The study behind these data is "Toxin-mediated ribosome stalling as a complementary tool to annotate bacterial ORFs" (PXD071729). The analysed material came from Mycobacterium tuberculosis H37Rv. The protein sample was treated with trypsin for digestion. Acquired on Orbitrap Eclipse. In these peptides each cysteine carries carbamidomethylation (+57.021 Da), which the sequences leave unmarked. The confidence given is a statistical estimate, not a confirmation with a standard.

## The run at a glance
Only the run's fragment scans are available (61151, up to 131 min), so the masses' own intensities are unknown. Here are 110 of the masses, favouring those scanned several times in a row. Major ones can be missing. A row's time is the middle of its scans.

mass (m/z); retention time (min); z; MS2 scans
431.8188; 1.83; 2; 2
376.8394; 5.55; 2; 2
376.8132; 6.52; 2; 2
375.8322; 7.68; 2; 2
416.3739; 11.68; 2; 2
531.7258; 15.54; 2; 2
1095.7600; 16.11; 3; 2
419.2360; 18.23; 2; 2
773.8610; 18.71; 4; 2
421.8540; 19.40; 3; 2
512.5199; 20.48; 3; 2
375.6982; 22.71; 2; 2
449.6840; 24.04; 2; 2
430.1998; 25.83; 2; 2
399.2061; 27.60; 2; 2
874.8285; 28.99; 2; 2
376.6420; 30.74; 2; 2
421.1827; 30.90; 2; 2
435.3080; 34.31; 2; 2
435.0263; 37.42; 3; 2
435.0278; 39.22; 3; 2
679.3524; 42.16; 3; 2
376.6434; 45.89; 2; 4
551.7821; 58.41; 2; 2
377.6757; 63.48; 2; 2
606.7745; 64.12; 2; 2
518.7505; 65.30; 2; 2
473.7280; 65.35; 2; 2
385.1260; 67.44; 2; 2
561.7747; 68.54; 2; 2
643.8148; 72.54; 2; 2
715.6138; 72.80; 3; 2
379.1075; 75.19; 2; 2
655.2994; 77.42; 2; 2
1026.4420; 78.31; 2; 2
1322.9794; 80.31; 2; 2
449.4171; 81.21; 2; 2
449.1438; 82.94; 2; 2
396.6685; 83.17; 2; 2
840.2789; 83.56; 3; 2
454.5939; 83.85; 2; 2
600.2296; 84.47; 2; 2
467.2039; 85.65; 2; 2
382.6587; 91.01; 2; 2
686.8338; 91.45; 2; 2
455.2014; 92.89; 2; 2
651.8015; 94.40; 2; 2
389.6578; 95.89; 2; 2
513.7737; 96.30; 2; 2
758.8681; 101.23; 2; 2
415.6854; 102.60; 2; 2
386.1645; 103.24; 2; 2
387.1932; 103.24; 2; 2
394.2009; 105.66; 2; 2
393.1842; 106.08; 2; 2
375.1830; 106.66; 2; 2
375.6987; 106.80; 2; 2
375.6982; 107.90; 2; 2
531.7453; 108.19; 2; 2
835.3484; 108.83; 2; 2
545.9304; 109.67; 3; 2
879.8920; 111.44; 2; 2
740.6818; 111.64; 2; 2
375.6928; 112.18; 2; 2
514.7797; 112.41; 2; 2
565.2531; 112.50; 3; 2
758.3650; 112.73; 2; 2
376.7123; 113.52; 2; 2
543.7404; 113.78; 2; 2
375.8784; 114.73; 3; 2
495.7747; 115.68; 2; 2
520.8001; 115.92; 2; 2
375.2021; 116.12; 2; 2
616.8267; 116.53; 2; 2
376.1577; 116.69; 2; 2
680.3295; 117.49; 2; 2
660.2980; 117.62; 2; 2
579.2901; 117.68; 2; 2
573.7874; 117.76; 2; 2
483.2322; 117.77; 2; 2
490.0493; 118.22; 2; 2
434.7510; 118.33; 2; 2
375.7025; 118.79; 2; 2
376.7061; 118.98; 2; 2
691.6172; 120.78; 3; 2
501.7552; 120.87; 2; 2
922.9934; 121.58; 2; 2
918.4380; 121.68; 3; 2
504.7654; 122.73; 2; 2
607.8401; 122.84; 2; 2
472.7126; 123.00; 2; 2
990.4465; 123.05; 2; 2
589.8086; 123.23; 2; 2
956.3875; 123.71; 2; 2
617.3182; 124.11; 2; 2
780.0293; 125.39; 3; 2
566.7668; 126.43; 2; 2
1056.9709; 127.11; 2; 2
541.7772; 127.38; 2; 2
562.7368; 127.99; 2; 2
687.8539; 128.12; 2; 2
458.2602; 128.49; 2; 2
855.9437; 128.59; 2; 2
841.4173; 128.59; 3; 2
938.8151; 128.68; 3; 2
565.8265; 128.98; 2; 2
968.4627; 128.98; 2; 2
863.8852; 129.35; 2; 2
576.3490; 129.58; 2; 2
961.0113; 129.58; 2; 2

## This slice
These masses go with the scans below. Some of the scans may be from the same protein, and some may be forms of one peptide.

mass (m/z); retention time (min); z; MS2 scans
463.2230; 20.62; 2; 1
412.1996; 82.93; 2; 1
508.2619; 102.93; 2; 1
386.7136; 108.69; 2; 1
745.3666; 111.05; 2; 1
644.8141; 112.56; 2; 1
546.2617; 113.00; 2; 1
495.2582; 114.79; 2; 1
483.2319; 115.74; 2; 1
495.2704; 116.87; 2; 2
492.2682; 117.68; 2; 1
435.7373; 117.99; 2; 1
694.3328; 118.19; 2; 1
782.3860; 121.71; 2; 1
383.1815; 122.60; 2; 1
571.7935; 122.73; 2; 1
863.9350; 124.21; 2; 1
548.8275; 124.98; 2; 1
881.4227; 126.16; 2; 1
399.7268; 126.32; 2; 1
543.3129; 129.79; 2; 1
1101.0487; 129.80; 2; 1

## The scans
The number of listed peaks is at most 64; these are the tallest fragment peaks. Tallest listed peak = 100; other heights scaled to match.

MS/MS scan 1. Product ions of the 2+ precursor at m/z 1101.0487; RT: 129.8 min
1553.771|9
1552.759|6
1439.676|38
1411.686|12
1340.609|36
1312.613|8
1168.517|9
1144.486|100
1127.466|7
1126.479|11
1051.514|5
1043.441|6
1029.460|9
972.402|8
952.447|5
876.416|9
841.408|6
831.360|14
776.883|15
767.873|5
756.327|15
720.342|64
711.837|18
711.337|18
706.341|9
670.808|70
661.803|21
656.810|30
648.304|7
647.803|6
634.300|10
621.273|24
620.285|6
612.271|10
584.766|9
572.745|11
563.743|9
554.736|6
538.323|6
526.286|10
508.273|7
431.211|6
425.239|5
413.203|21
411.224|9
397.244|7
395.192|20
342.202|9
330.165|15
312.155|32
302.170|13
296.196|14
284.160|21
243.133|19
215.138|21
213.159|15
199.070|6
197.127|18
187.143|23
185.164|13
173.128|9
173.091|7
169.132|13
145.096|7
Ions assigned:
173.09,b(2)
831.36,b(8)
1029.46,b(10)
1144.49,b(11)
572.75,b(11)²⁺
621.27,b(12)²⁺
1340.61,b(13)
670.81,b(13)²⁺
1439.68,b(14)
720.34,b(14)²⁺
1552.76,b(15)
776.88,b(15)²⁺
841.41,b(16)²⁺
302.17,y(3)-H2O
1126.48,b(11)-H2O
1127.47,b(11)-NH3
563.74,b(11)-H2O²⁺
612.27,b(12)-H2O²⁺
661.80,b(13)-H2O²⁺
711.34,b(14)-H2O²⁺
767.87,b(15)-H2O²⁺
876.42,b(17)-NH3²⁺
145.10,a(2)
1312.61,a(13)
1411.69,a(14)
169.13,int(PV-CO)
185.16,int(VI-CO)
187.14,int(IT-CO)
197.13,int(PV)
213.16,int(VI)
215.14,int(IT)
243.13,int(IE)
296.20,int(PVV)
312.16,int(DPV)
330.17,int(IES)
342.20,int(VIE)
411.22,int(DPVV)
413.20,int(TDPV)
431.21,int(ESIT)
538.32,int(PVVIE)
711.84,b(14)-H2O²⁺+i
1553.77,b(15)+i
ID: TATDGNDRPTDPVVIESITIS
Chance of being right: 0.90
Source protein: Peptidyl-prolyl cis-trans isomerase A (ppiA, P9WHW3)

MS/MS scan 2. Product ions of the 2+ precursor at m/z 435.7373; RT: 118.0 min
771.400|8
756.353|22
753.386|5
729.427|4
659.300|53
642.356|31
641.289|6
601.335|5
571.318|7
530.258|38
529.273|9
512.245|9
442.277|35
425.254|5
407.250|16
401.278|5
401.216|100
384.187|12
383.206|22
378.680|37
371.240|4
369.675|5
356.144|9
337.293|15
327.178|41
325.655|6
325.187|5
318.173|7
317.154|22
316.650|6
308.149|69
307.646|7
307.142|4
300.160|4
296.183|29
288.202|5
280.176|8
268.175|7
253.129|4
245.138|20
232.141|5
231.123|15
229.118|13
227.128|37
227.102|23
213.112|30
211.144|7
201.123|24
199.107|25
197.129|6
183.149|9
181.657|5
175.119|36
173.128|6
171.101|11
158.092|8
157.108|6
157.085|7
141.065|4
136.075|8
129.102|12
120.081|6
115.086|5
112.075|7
Ions assigned:
175.12,y(1)
232.14,y(2)
442.28,y(4)
571.32,y(5)
642.36,y(6)
771.40,y(7)
229.12,b(2)
157.11,y(1)-H2O
158.09,y(1)-NH3
425.25,y(4)-NH3
753.39,y(7)-H2O
201.12,a(2)
ID: VEAEPIGR
Chance of being right: 0.99
Source protein: D-amino-acid oxidase (dao, P9WP27)

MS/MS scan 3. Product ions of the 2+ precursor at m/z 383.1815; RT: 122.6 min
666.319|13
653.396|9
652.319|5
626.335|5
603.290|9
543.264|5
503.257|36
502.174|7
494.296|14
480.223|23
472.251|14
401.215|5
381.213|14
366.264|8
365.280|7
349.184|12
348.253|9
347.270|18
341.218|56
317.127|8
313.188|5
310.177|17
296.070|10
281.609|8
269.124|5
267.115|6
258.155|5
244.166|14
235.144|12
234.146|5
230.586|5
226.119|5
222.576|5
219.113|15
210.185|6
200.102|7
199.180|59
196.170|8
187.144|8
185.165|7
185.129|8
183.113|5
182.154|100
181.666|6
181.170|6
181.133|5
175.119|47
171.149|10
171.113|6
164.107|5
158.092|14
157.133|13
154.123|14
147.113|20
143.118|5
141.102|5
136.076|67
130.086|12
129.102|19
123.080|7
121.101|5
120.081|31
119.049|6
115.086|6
Ions assigned:
175.12,y(1)
349.18,y(3)
480.22,y(4)
158.09,y(1)-NH3
ID: DGLMSSR
Chance of being right: 0.90
Source protein: Probable PhiRv1 phage protein (Rv1576c, O06614)

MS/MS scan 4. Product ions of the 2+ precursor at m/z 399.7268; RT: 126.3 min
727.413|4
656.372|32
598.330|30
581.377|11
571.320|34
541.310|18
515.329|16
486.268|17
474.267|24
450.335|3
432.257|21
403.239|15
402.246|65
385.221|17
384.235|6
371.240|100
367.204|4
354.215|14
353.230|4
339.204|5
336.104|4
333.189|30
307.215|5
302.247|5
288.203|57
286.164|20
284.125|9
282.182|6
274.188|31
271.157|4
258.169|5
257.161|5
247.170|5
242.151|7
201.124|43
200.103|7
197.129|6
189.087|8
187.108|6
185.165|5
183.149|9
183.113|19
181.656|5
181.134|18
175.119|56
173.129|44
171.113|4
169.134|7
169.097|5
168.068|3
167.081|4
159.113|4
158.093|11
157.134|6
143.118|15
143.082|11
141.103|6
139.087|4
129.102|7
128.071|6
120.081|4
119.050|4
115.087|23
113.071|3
Ions assigned:
175.12,y(1)
274.19,y(2)
371.24,y(3)
486.27,y(4)
656.37,y(6)
727.41,y(7)
143.08,b(2)
200.10,b(3)
158.09,y(1)-NH3
257.16,y(2)-NH3
353.23,y(3)-H2O
354.22,y(3)-NH3
115.09,a(2)
242.15,int(AGI)
ID: AAGIDPVR
Chance of being right: 0.99
Source protein: L-aspartate oxidase (nadB, P9WJJ9)

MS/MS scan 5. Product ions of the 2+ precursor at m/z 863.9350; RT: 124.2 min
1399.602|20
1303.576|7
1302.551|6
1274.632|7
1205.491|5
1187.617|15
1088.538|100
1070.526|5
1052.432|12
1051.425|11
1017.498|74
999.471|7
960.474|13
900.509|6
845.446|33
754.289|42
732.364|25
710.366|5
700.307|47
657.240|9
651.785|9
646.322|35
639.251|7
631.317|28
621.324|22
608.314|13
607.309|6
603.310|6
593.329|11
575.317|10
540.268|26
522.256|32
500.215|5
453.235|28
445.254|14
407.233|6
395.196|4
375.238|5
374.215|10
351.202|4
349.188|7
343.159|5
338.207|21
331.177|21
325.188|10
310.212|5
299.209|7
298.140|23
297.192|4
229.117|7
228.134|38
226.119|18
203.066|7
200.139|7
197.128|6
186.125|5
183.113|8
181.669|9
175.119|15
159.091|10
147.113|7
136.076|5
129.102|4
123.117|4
Ions assigned:
175.12,y(1)
374.22,y(3)
445.25,y(4)
631.32,y(6)
732.36,y(7)
845.45,y(8)
960.47,y(9)
1017.50,y(10)
1088.54,y(11)
1187.62,y(12)
1274.63,y(13)
338.21,b(3)
453.24,b(4)
540.27,b(5)
710.37,b(7)
1070.53,y(11)-H2O
522.26,b(5)-H2O
621.32,b(6)-H2O
197.13,a(2)
310.21,a(3)
203.07,int(DS)
228.13,int(VAG)
229.12,int(LD)
343.16,int(VAGD)
ID: [Gln->pyro-Glu]-QLLDSVAGDLTGEAAQR
Chance of being right: 0.99
Source protein: Probable PhiRv1 phage protein (Rv1576c, O06614)

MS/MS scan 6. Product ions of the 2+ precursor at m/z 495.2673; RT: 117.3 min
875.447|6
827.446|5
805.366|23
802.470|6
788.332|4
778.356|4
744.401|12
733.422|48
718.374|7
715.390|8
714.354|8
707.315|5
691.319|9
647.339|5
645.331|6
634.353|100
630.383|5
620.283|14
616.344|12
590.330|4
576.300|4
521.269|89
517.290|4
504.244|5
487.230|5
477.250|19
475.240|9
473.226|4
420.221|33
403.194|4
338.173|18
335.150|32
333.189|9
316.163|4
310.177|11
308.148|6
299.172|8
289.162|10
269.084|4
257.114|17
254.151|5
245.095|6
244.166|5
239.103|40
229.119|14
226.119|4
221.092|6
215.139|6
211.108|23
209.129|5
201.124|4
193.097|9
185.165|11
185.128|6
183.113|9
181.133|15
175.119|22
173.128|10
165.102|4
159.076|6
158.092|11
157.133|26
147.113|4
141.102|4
Ions assigned:
147.11,y(1)
576.30,y(6)
647.34,y(7)
718.37,y(8)
159.08,b(2)
254.15,b(3)-H2O
244.17,a(3)
ID: ASLAAAATADK
Chance of being right: 0.90
Source protein: Medium/long-chain-fatty-acid--[acyl-carrier-protein] ligase FadD10 (fadD10, P9WQ55)
Further peaks fit a co-eluting peptide: AINAVADCR, 2+, precursor 495.25. Ions: y(1) 175.12, b(2) 185.13, b(3) 299.17, y(2) 335.15, y(5) 620.28, y(6) 691.32, y(7) 805.37

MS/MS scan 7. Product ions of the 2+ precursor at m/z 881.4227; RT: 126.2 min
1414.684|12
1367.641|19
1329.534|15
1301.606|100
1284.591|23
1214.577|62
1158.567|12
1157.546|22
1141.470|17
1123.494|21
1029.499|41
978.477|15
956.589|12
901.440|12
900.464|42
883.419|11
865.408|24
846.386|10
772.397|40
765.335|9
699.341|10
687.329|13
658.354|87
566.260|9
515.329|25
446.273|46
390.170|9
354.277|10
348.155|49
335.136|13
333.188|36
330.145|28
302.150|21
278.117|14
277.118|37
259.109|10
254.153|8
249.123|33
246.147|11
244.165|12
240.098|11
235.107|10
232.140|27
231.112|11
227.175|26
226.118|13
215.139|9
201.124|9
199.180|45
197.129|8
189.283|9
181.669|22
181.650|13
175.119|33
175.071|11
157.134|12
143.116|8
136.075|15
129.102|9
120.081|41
Ions assigned:
175.12,y(1)
232.14,y(2)
333.19,y(3)
446.27,y(4)
658.35,y(6)
772.40,y(7)
900.46,y(8)
1029.50,y(9)
1157.55,y(10)
1214.58,y(11)
1301.61,y(12)
1414.68,y(13)
277.12,b(2)
348.16,b(3)
883.42,y(8)-NH3
1284.59,y(12)-NH3
699.34,y(13)-NH3²⁺
259.11,b(2)-H2O
330.15,b(3)-H2O
249.12,a(2)
197.13,int(LT-H2O)
201.12,int(LS)
215.14,int(LT)
120.08,imm(F)
ID: EFALSGQEQNPDLTGR
Chance of being right: 0.99
Source protein: KsdD-like steroid dehydrogenase Rv0785 (Rv0785, P71838) (or a close relative)

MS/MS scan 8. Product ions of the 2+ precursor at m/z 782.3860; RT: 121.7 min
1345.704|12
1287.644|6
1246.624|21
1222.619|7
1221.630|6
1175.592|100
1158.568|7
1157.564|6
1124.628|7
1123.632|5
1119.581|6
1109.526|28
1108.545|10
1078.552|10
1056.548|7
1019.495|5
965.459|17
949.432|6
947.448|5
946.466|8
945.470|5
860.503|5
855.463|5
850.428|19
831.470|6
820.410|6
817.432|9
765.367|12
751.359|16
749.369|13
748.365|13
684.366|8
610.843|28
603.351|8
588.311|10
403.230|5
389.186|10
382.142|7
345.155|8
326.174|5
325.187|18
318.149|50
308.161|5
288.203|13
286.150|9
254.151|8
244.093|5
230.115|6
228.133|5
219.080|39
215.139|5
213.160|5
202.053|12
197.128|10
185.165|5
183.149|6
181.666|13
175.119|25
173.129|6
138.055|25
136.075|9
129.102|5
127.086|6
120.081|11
Ions assigned:
175.12,y(1)
751.36,y(7)
850.43,y(8)
965.46,y(9)
1175.59,y(11)
1246.62,y(12)
1345.70,y(13)
219.08,b(2)
318.15,b(3)
389.19,b(4)
947.45,y(9)-H2O
1158.57,y(11)-NH3
254.15,b(3)-CH4SO
325.19,b(4)-CH4SO
326.17,int(PLD)
ID: AM[Oxidation]VAPLDVSSSESVR
Chance of being right: 0.99
Source protein: Probable oxidoreductase (Rv1050, O53398)

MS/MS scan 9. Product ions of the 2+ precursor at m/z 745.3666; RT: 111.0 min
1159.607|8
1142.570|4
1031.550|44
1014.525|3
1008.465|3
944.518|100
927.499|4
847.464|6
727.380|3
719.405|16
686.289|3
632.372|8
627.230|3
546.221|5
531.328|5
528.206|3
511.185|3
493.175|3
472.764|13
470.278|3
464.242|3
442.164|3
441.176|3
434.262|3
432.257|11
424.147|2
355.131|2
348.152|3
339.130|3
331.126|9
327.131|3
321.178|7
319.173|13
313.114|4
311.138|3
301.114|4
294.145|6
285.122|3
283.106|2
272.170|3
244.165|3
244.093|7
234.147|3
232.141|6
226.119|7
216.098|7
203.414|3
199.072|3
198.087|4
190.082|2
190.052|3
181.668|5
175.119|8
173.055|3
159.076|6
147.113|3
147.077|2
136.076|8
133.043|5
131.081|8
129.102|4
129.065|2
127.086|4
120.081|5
Ions assigned:
175.12,y(1)
232.14,y(2)
319.17,y(3)
432.26,y(4)
531.33,y(5)
632.37,y(6)
719.41,y(7)
847.46,y(8)
944.52,y(9)
472.76,y(9)²⁺
1031.55,y(10)
1159.61,y(11)
159.08,b(2)
216.10,b(3)
331.13,b(4)
546.22,b(6)
927.50,y(9)-NH3
1014.53,y(10)-NH3
198.09,b(3)-H2O
313.11,b(4)-H2O
441.18,b(5)-H2O
528.21,b(6)-H2O
131.08,a(2)
129.07,int(AG)
173.06,int(GD)
226.12,int(PQ)
244.09,int(DQ)
301.11,int(GDQ)
ID: SAGDQSPQSTVLSGR
Chance of being right: 0.99
Source protein: ESX-1 secretion system ATPase EccB1 (eccB1, P9WNR7)

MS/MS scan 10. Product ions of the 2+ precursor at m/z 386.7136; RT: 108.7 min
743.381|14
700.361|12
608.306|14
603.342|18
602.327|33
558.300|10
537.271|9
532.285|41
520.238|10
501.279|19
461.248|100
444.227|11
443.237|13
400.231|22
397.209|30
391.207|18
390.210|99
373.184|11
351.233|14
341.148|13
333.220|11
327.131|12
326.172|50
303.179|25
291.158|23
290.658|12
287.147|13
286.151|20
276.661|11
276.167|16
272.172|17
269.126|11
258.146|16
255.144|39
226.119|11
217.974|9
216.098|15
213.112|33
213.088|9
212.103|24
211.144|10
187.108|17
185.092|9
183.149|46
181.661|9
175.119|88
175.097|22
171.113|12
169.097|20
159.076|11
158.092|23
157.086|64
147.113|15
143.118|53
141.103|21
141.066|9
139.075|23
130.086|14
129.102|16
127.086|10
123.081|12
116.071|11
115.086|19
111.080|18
Ions assigned: none
ID: not identified

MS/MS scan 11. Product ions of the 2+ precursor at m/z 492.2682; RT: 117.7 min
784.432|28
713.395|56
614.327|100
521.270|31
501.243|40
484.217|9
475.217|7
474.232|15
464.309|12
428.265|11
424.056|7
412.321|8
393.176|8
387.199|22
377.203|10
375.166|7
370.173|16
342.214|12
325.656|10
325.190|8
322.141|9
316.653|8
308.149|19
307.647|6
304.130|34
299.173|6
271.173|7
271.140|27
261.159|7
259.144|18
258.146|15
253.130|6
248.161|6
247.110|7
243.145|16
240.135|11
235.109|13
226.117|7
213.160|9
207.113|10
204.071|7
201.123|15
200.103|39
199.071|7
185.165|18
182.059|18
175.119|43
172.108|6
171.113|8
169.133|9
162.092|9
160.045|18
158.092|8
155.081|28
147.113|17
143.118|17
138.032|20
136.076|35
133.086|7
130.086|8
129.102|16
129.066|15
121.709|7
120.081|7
Ions assigned:
175.12,y(1)
387.20,y(3)
501.24,y(4)
614.33,y(5)
713.40,y(6)
784.43,y(7)
129.07,b(2)
200.10,b(3)
271.14,b(4)
158.09,y(1)-NH3
370.17,y(3)-NH3
484.22,y(4)-NH3
253.13,b(4)-H2O
172.11,a(3)
243.15,a(4)
143.12,int(AV-CO)
171.11,int(AV)
185.17,int(VI-CO)
213.16,int(VI)
299.17,int(GAAV)
325.19,int(INP)
ID: AGAAVINPDR
Chance of being right: 0.99
Source protein: KsdD-like steroid dehydrogenase Rv0785 (Rv0785, P71838) (or a close relative)

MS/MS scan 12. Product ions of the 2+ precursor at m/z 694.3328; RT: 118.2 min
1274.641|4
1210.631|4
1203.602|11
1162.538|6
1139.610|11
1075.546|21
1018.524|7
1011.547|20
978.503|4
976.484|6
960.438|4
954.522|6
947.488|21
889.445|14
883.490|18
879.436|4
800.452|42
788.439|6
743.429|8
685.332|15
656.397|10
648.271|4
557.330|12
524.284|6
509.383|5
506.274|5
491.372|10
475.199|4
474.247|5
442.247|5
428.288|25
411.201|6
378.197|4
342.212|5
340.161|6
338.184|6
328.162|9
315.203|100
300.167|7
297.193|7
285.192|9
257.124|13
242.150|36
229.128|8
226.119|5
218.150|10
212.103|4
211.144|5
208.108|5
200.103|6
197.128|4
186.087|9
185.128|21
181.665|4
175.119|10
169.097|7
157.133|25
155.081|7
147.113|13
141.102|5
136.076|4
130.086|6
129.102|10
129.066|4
Ions assigned:
175.12,y(1)
889.45,y(7)
976.48,y(8)
1162.54,y(10)
226.12,b(2)
208.11,b(2)-H2O
685.33,precursor-H2O²⁺
ID: QPGESPEQFVNR
Chance of being right: 0.90
Source protein: Possible transcriptional regulatory protein (Probably TetR-family) (Rv3058c, P95100)
Further peaks fit a co-eluting peptide: IAGAGAM[Oxidation]GSVELPAK, 2+, precursor 694.37. Ions: y(1) 147.11, b(2) 185.13, y(2) 218.15, b(3) 242.15, y(3) 315.20, y(4) 428.29, y(5) 557.33, y(6) 656.40, y(7) 743.43, y(8) 800.45, y(9) 947.49, b(11) 960.44, y(10) 1018.52, y(11) 1075.55, y(13) 1203.60, y(14) 1274.64

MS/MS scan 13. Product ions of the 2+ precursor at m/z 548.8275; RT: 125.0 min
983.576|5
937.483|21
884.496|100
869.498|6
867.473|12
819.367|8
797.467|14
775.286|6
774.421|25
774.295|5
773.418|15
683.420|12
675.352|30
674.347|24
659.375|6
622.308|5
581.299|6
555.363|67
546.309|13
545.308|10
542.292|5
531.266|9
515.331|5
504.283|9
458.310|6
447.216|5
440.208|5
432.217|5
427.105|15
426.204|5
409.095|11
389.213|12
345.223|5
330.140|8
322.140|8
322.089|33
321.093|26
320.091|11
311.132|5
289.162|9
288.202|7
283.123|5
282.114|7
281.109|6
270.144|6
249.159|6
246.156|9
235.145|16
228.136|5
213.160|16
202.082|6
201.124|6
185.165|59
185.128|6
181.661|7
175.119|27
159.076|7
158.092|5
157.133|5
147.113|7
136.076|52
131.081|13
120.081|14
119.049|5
Ions assigned:
175.12,y(1)
246.16,y(2)
345.22,y(3)
458.31,y(4)
555.36,y(5)
683.42,y(6)
797.47,y(7)
884.50,y(8)
983.58,y(9)
213.16,b(2)
542.29,b(5)
158.09,y(1)-NH3
867.47,y(8)-NH3
185.17,a(2)
330.14,int(SNQ)
ID: LVSNQPIVAR
Chance of being right: 0.99
Source protein: Anti-sigma factor antagonist (Rv1904, O07728)

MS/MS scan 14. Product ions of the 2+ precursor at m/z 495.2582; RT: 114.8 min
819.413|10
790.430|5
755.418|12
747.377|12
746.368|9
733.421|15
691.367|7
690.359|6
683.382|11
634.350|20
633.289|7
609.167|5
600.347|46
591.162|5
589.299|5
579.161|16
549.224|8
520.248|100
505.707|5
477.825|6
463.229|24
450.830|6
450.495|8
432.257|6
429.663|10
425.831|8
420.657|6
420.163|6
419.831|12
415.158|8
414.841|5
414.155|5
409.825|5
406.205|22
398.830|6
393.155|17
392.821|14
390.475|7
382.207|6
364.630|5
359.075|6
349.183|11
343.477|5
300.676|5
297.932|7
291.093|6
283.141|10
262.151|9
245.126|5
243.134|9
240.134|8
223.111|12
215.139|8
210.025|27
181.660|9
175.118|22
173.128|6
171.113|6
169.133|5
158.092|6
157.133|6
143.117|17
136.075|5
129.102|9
Ions assigned:
175.12,y(1)
432.26,y(4)
600.35,y(6)
300.68,y(6)²⁺
747.38,y(7)
243.13,b(2)
158.09,y(1)-NH3
683.38,y(7)-CH4SO
215.14,a(2)
ID: IEM[Oxidation]PASVAR
Chance of being right: 0.95
Source protein: Riboflavin synthase (ribE, P9WK35)

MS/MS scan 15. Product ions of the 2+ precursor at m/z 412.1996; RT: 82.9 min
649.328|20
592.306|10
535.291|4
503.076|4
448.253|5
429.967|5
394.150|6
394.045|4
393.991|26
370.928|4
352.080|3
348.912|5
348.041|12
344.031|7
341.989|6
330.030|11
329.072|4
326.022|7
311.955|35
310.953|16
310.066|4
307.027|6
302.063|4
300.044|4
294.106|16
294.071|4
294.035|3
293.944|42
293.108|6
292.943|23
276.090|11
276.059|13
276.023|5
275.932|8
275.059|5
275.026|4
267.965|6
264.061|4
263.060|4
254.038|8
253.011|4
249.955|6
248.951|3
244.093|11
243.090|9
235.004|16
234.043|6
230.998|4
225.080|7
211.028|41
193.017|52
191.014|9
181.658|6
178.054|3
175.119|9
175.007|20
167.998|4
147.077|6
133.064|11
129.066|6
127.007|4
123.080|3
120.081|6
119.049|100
Ions assigned: none
ID: unidentified

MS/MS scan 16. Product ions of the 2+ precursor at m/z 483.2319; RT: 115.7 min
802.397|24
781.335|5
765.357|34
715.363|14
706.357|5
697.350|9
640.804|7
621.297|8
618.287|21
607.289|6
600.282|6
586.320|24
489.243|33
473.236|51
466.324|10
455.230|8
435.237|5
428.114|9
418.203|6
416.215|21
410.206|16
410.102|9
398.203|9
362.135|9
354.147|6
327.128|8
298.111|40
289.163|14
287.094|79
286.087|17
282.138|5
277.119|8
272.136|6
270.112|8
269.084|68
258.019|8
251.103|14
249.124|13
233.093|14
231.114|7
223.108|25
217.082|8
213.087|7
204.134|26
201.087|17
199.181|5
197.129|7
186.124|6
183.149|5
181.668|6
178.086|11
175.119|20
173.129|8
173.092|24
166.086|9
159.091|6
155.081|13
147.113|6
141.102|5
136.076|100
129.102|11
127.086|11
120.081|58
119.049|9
Ions assigned:
147.11,y(1)
204.13,y(2)
416.22,y(4)
473.24,y(5)
586.32,y(6)
715.36,y(7)
802.40,y(8)
251.10,b(2)
129.10,y(1)-H2O
186.12,y(2)-H2O
398.20,y(4)-H2O
455.23,y(5)-H2O
697.35,y(7)-H2O
233.09,b(2)-H2O
362.14,b(3)-H2O
223.11,a(2)
327.13,int(GPDG)
136.08,imm(Y)
ID: YSELGPDGK
Chance of being right: 0.99
Source protein: Intracellular chorismate mutase (Rv0948c, P9WIC1)

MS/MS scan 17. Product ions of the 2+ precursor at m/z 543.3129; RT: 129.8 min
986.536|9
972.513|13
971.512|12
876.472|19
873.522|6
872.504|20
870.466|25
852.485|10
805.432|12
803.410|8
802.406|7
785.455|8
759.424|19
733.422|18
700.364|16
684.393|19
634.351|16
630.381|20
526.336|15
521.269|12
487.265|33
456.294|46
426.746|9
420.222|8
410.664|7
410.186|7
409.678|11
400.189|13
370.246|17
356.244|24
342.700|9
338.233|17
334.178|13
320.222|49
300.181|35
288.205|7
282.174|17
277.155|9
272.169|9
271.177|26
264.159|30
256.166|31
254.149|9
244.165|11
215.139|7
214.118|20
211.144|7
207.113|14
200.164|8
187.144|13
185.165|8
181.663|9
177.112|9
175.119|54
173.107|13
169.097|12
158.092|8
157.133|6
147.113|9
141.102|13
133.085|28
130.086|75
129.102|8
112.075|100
Ions assigned:
147.11,y(1)
630.38,y(6)
759.42,y(7)
872.50,y(8)
214.12,b(2)
129.10,y(1)-H2O
130.09,y(1)-NH3
ID: VNLEVDVVAK
Chance of being right: 0.90
Source protein: Riboflavin synthase (ribE, P9WK35)

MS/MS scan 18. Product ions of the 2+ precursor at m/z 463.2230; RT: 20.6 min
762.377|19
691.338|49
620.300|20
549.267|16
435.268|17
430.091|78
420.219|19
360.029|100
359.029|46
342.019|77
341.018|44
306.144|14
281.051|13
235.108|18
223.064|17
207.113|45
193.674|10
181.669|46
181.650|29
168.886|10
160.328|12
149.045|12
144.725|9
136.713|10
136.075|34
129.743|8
Ions assigned:
420.22,y(4)
549.27,y(5)
620.30,y(6)
691.34,y(7)
762.38,y(8)
235.11,b(2)
306.14,b(3)
207.11,a(2)
136.08,imm(Y)
ID: YAAAEASSR
Chance of being right: 0.99
Source protein: Acyl-CoA dehydrogenase FadE12 (fadE12, P9WQG3)

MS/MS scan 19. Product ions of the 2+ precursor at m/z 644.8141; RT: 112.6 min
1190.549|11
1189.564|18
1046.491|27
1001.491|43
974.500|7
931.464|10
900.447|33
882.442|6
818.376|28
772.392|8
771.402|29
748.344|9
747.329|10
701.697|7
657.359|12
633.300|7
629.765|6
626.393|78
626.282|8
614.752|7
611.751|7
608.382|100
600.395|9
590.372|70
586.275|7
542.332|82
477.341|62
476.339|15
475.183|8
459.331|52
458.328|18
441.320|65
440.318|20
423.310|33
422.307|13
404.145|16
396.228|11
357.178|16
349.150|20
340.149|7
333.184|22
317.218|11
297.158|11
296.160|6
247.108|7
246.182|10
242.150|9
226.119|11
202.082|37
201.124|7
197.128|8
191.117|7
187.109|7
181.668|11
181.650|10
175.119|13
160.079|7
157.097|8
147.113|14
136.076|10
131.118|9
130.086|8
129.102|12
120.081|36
Ions assigned:
147.11,y(1)
246.18,y(2)
317.22,y(3)
542.33,y(5)
657.36,y(6)
771.40,y(7)
900.45,y(8)
1001.49,y(9)
1189.56,y(11)
157.10,b(2)
130.09,y(1)-NH3
882.44,y(8)-H2O
586.28,y(11)-H2O²⁺
129.10,a(2)
297.16,int(PQA)
396.23,int(PQAV)
ID: VGMTENDPQAVK
Chance of being right: 0.99
Source protein: Ferredoxin (fdxC, O50433)
Further peaks fit a co-eluting peptide: LQDIANANDGTR, 2+, precursor 644.32. Ions: y(1) 175.12, b(2) 242.15, b(3) 357.18, y(6) 633.30, y(8) 818.38, y(9) 931.46, y(10) 1046.49

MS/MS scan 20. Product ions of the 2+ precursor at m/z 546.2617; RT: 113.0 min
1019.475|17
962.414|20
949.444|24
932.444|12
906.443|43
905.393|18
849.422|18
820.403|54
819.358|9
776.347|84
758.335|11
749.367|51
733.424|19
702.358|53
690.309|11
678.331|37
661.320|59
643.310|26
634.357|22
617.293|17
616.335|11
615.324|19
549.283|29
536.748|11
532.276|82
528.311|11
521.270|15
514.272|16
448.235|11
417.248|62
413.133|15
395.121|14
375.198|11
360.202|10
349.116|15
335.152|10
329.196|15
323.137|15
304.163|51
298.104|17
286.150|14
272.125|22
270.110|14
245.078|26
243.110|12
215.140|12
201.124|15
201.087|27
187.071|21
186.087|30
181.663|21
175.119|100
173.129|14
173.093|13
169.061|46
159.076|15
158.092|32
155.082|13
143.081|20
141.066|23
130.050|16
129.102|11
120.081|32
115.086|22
Ions assigned:
175.12,y(1)
335.15,y(2)
448.24,y(3)
549.28,y(4)
678.33,y(5)
749.37,y(6)
820.40,y(7)
949.44,y(8)
143.08,b(2)
272.13,b(3)
158.09,y(1)-NH3
115.09,a(2)
ID: AAEAAETLCR
Chance of being right: 0.99
Source protein: a variant or close relative of Probable PhiRv1 phage protein (Rv1576c, O06614)
Further peaks fit a co-eluting peptide: EGEDEDLER, 2+, precursor 546.23. Ions: b(2) 187.07, y(2) 304.16, y(3) 417.25, y(4) 532.28, y(5) 661.32, y(6) 776.35, y(7) 905.39, y(8) 962.41

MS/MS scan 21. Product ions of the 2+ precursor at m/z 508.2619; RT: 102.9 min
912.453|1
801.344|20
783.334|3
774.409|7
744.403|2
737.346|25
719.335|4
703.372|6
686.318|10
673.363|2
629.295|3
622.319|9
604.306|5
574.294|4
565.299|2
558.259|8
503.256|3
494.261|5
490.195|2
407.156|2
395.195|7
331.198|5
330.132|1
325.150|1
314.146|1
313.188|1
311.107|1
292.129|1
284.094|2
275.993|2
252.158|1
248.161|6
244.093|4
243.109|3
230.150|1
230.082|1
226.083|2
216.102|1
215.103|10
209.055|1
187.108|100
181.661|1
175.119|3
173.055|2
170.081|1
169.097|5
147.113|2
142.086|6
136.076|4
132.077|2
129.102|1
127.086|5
Ions assigned:
175.12,y(1)
503.26,y(4)
574.29,y(5)
673.36,y(6)
744.40,y(7)
325.15,b(4)-H2O
ID: EAAAVAAEQR
Chance of being right: 0.90
Source protein: Probable PhiRv1 phage protein (Rv1576c, O06614)
Further peaks fit a co-eluting peptide: DVDGAYM[Oxidation]TK, 2+, precursor 508.22. Ions: y(1) 147.11, b(2) 215.10, y(2) 248.16, b(3) 330.13, y(3) 395.20, y(4) 558.26, y(5) 629.30, y(6) 686.32, y(7) 801.34

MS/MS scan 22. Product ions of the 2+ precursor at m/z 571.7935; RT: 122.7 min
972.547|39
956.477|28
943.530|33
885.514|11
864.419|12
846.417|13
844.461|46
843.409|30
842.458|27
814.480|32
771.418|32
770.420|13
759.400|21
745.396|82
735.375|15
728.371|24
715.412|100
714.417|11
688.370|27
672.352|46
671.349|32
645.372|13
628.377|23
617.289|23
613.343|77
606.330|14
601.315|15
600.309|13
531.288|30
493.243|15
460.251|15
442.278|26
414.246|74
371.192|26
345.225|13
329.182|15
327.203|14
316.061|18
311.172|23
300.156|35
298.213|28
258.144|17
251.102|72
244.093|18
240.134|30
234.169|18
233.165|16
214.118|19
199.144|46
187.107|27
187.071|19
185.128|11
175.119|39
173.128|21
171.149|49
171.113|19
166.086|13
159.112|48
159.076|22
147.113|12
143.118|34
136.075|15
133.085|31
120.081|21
Ions assigned:
175.12,y(1)
613.34,y(6)
728.37,y(7)
956.48,y(9)
187.11,b(2)
159.11,a(2)
ID: SVLDDPAAAQR
Chance of being right: 0.99
Source protein: Glycogen synthase (Rv3032, P9WMY9)
Further peaks fit a co-eluting peptide: AVSAVSSVPAVR, 2+, precursor 571.83. Ions: b(2) 171.11, b(3) 258.14, b(4) 329.18, y(3) 345.23, y(4) 442.28, y(6) 628.38, y(7) 715.41, y(8) 814.48, y(9) 885.51, y(10) 972.55

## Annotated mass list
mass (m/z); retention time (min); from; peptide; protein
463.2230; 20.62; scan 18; YAAAEASSR; fadE12
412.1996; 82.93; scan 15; unknown; -
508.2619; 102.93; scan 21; EAAAVAAEQR; Probable PhiRv1 phage protein (O06614)
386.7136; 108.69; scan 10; unknown; -
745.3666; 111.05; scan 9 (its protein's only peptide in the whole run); SAGDQSPQSTVLSGR; eccB1 (rests on one peptide)
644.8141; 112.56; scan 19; VGMTENDPQAVK; fdxC
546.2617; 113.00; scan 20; AAEAAETLCR; a variant or close relative of Probable PhiRv1 phage protein (O06614)
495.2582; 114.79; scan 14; IEM[Oxidation]PASVAR; ribE
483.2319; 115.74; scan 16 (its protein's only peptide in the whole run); YSELGPDGK; Rv0948c (rests on one peptide)
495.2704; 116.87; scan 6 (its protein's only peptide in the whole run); ASLAAAATADK; fadD10 (rests on one peptide)
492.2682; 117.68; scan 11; AGAAVINPDR; Rv0785 (or a close relative)
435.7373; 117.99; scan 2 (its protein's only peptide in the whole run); VEAEPIGR; dao (rests on one peptide)
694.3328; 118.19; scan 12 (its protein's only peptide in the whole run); QPGESPEQFVNR; Possible transcriptional regulatory protein (Probably TetR-family) (P95100) (rests on one peptide)
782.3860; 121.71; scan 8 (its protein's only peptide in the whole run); AM[Oxidation]VAPLDVSSSESVR; Probable oxidoreductase (O53398) (rests on one peptide)
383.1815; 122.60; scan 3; DGLMSSR; Probable PhiRv1 phage protein (O06614)
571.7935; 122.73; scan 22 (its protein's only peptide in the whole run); SVLDDPAAAQR; Rv3032 (rests on one peptide)
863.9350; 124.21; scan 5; [Gln->pyro-Glu]-QLLDSVAGDLTGEAAQR; Probable PhiRv1 phage protein (O06614)
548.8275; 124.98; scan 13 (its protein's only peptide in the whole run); LVSNQPIVAR; Anti-sigma factor antagonist (O07728) (rests on one peptide)
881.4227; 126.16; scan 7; EFALSGQEQNPDLTGR; Rv0785 (or a close relative)
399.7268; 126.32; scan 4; AAGIDPVR; nadB
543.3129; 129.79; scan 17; VNLEVDVVAK; ribE
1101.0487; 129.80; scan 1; TATDGNDRPTDPVVIESITIS; ppiA

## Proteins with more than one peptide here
- Scans 3, 5, 20 and 21: 4 peptides of Probable PhiRv1 phage protein (Rv1576c, O06614) or of its close relatives.
- Scans 7 and 11: 2 peptides of KsdD-like steroid dehydrogenase Rv0785 (Rv0785, P71838). These scans cover residues 281-290 and 365-380 of its 566 residues. Each could also come from a close relative.
- Scans 14 and 17: 2 peptides of Riboflavin synthase (ribE, P9WK35). These scans cover residues 123-131 and 182-191 of its 201 residues.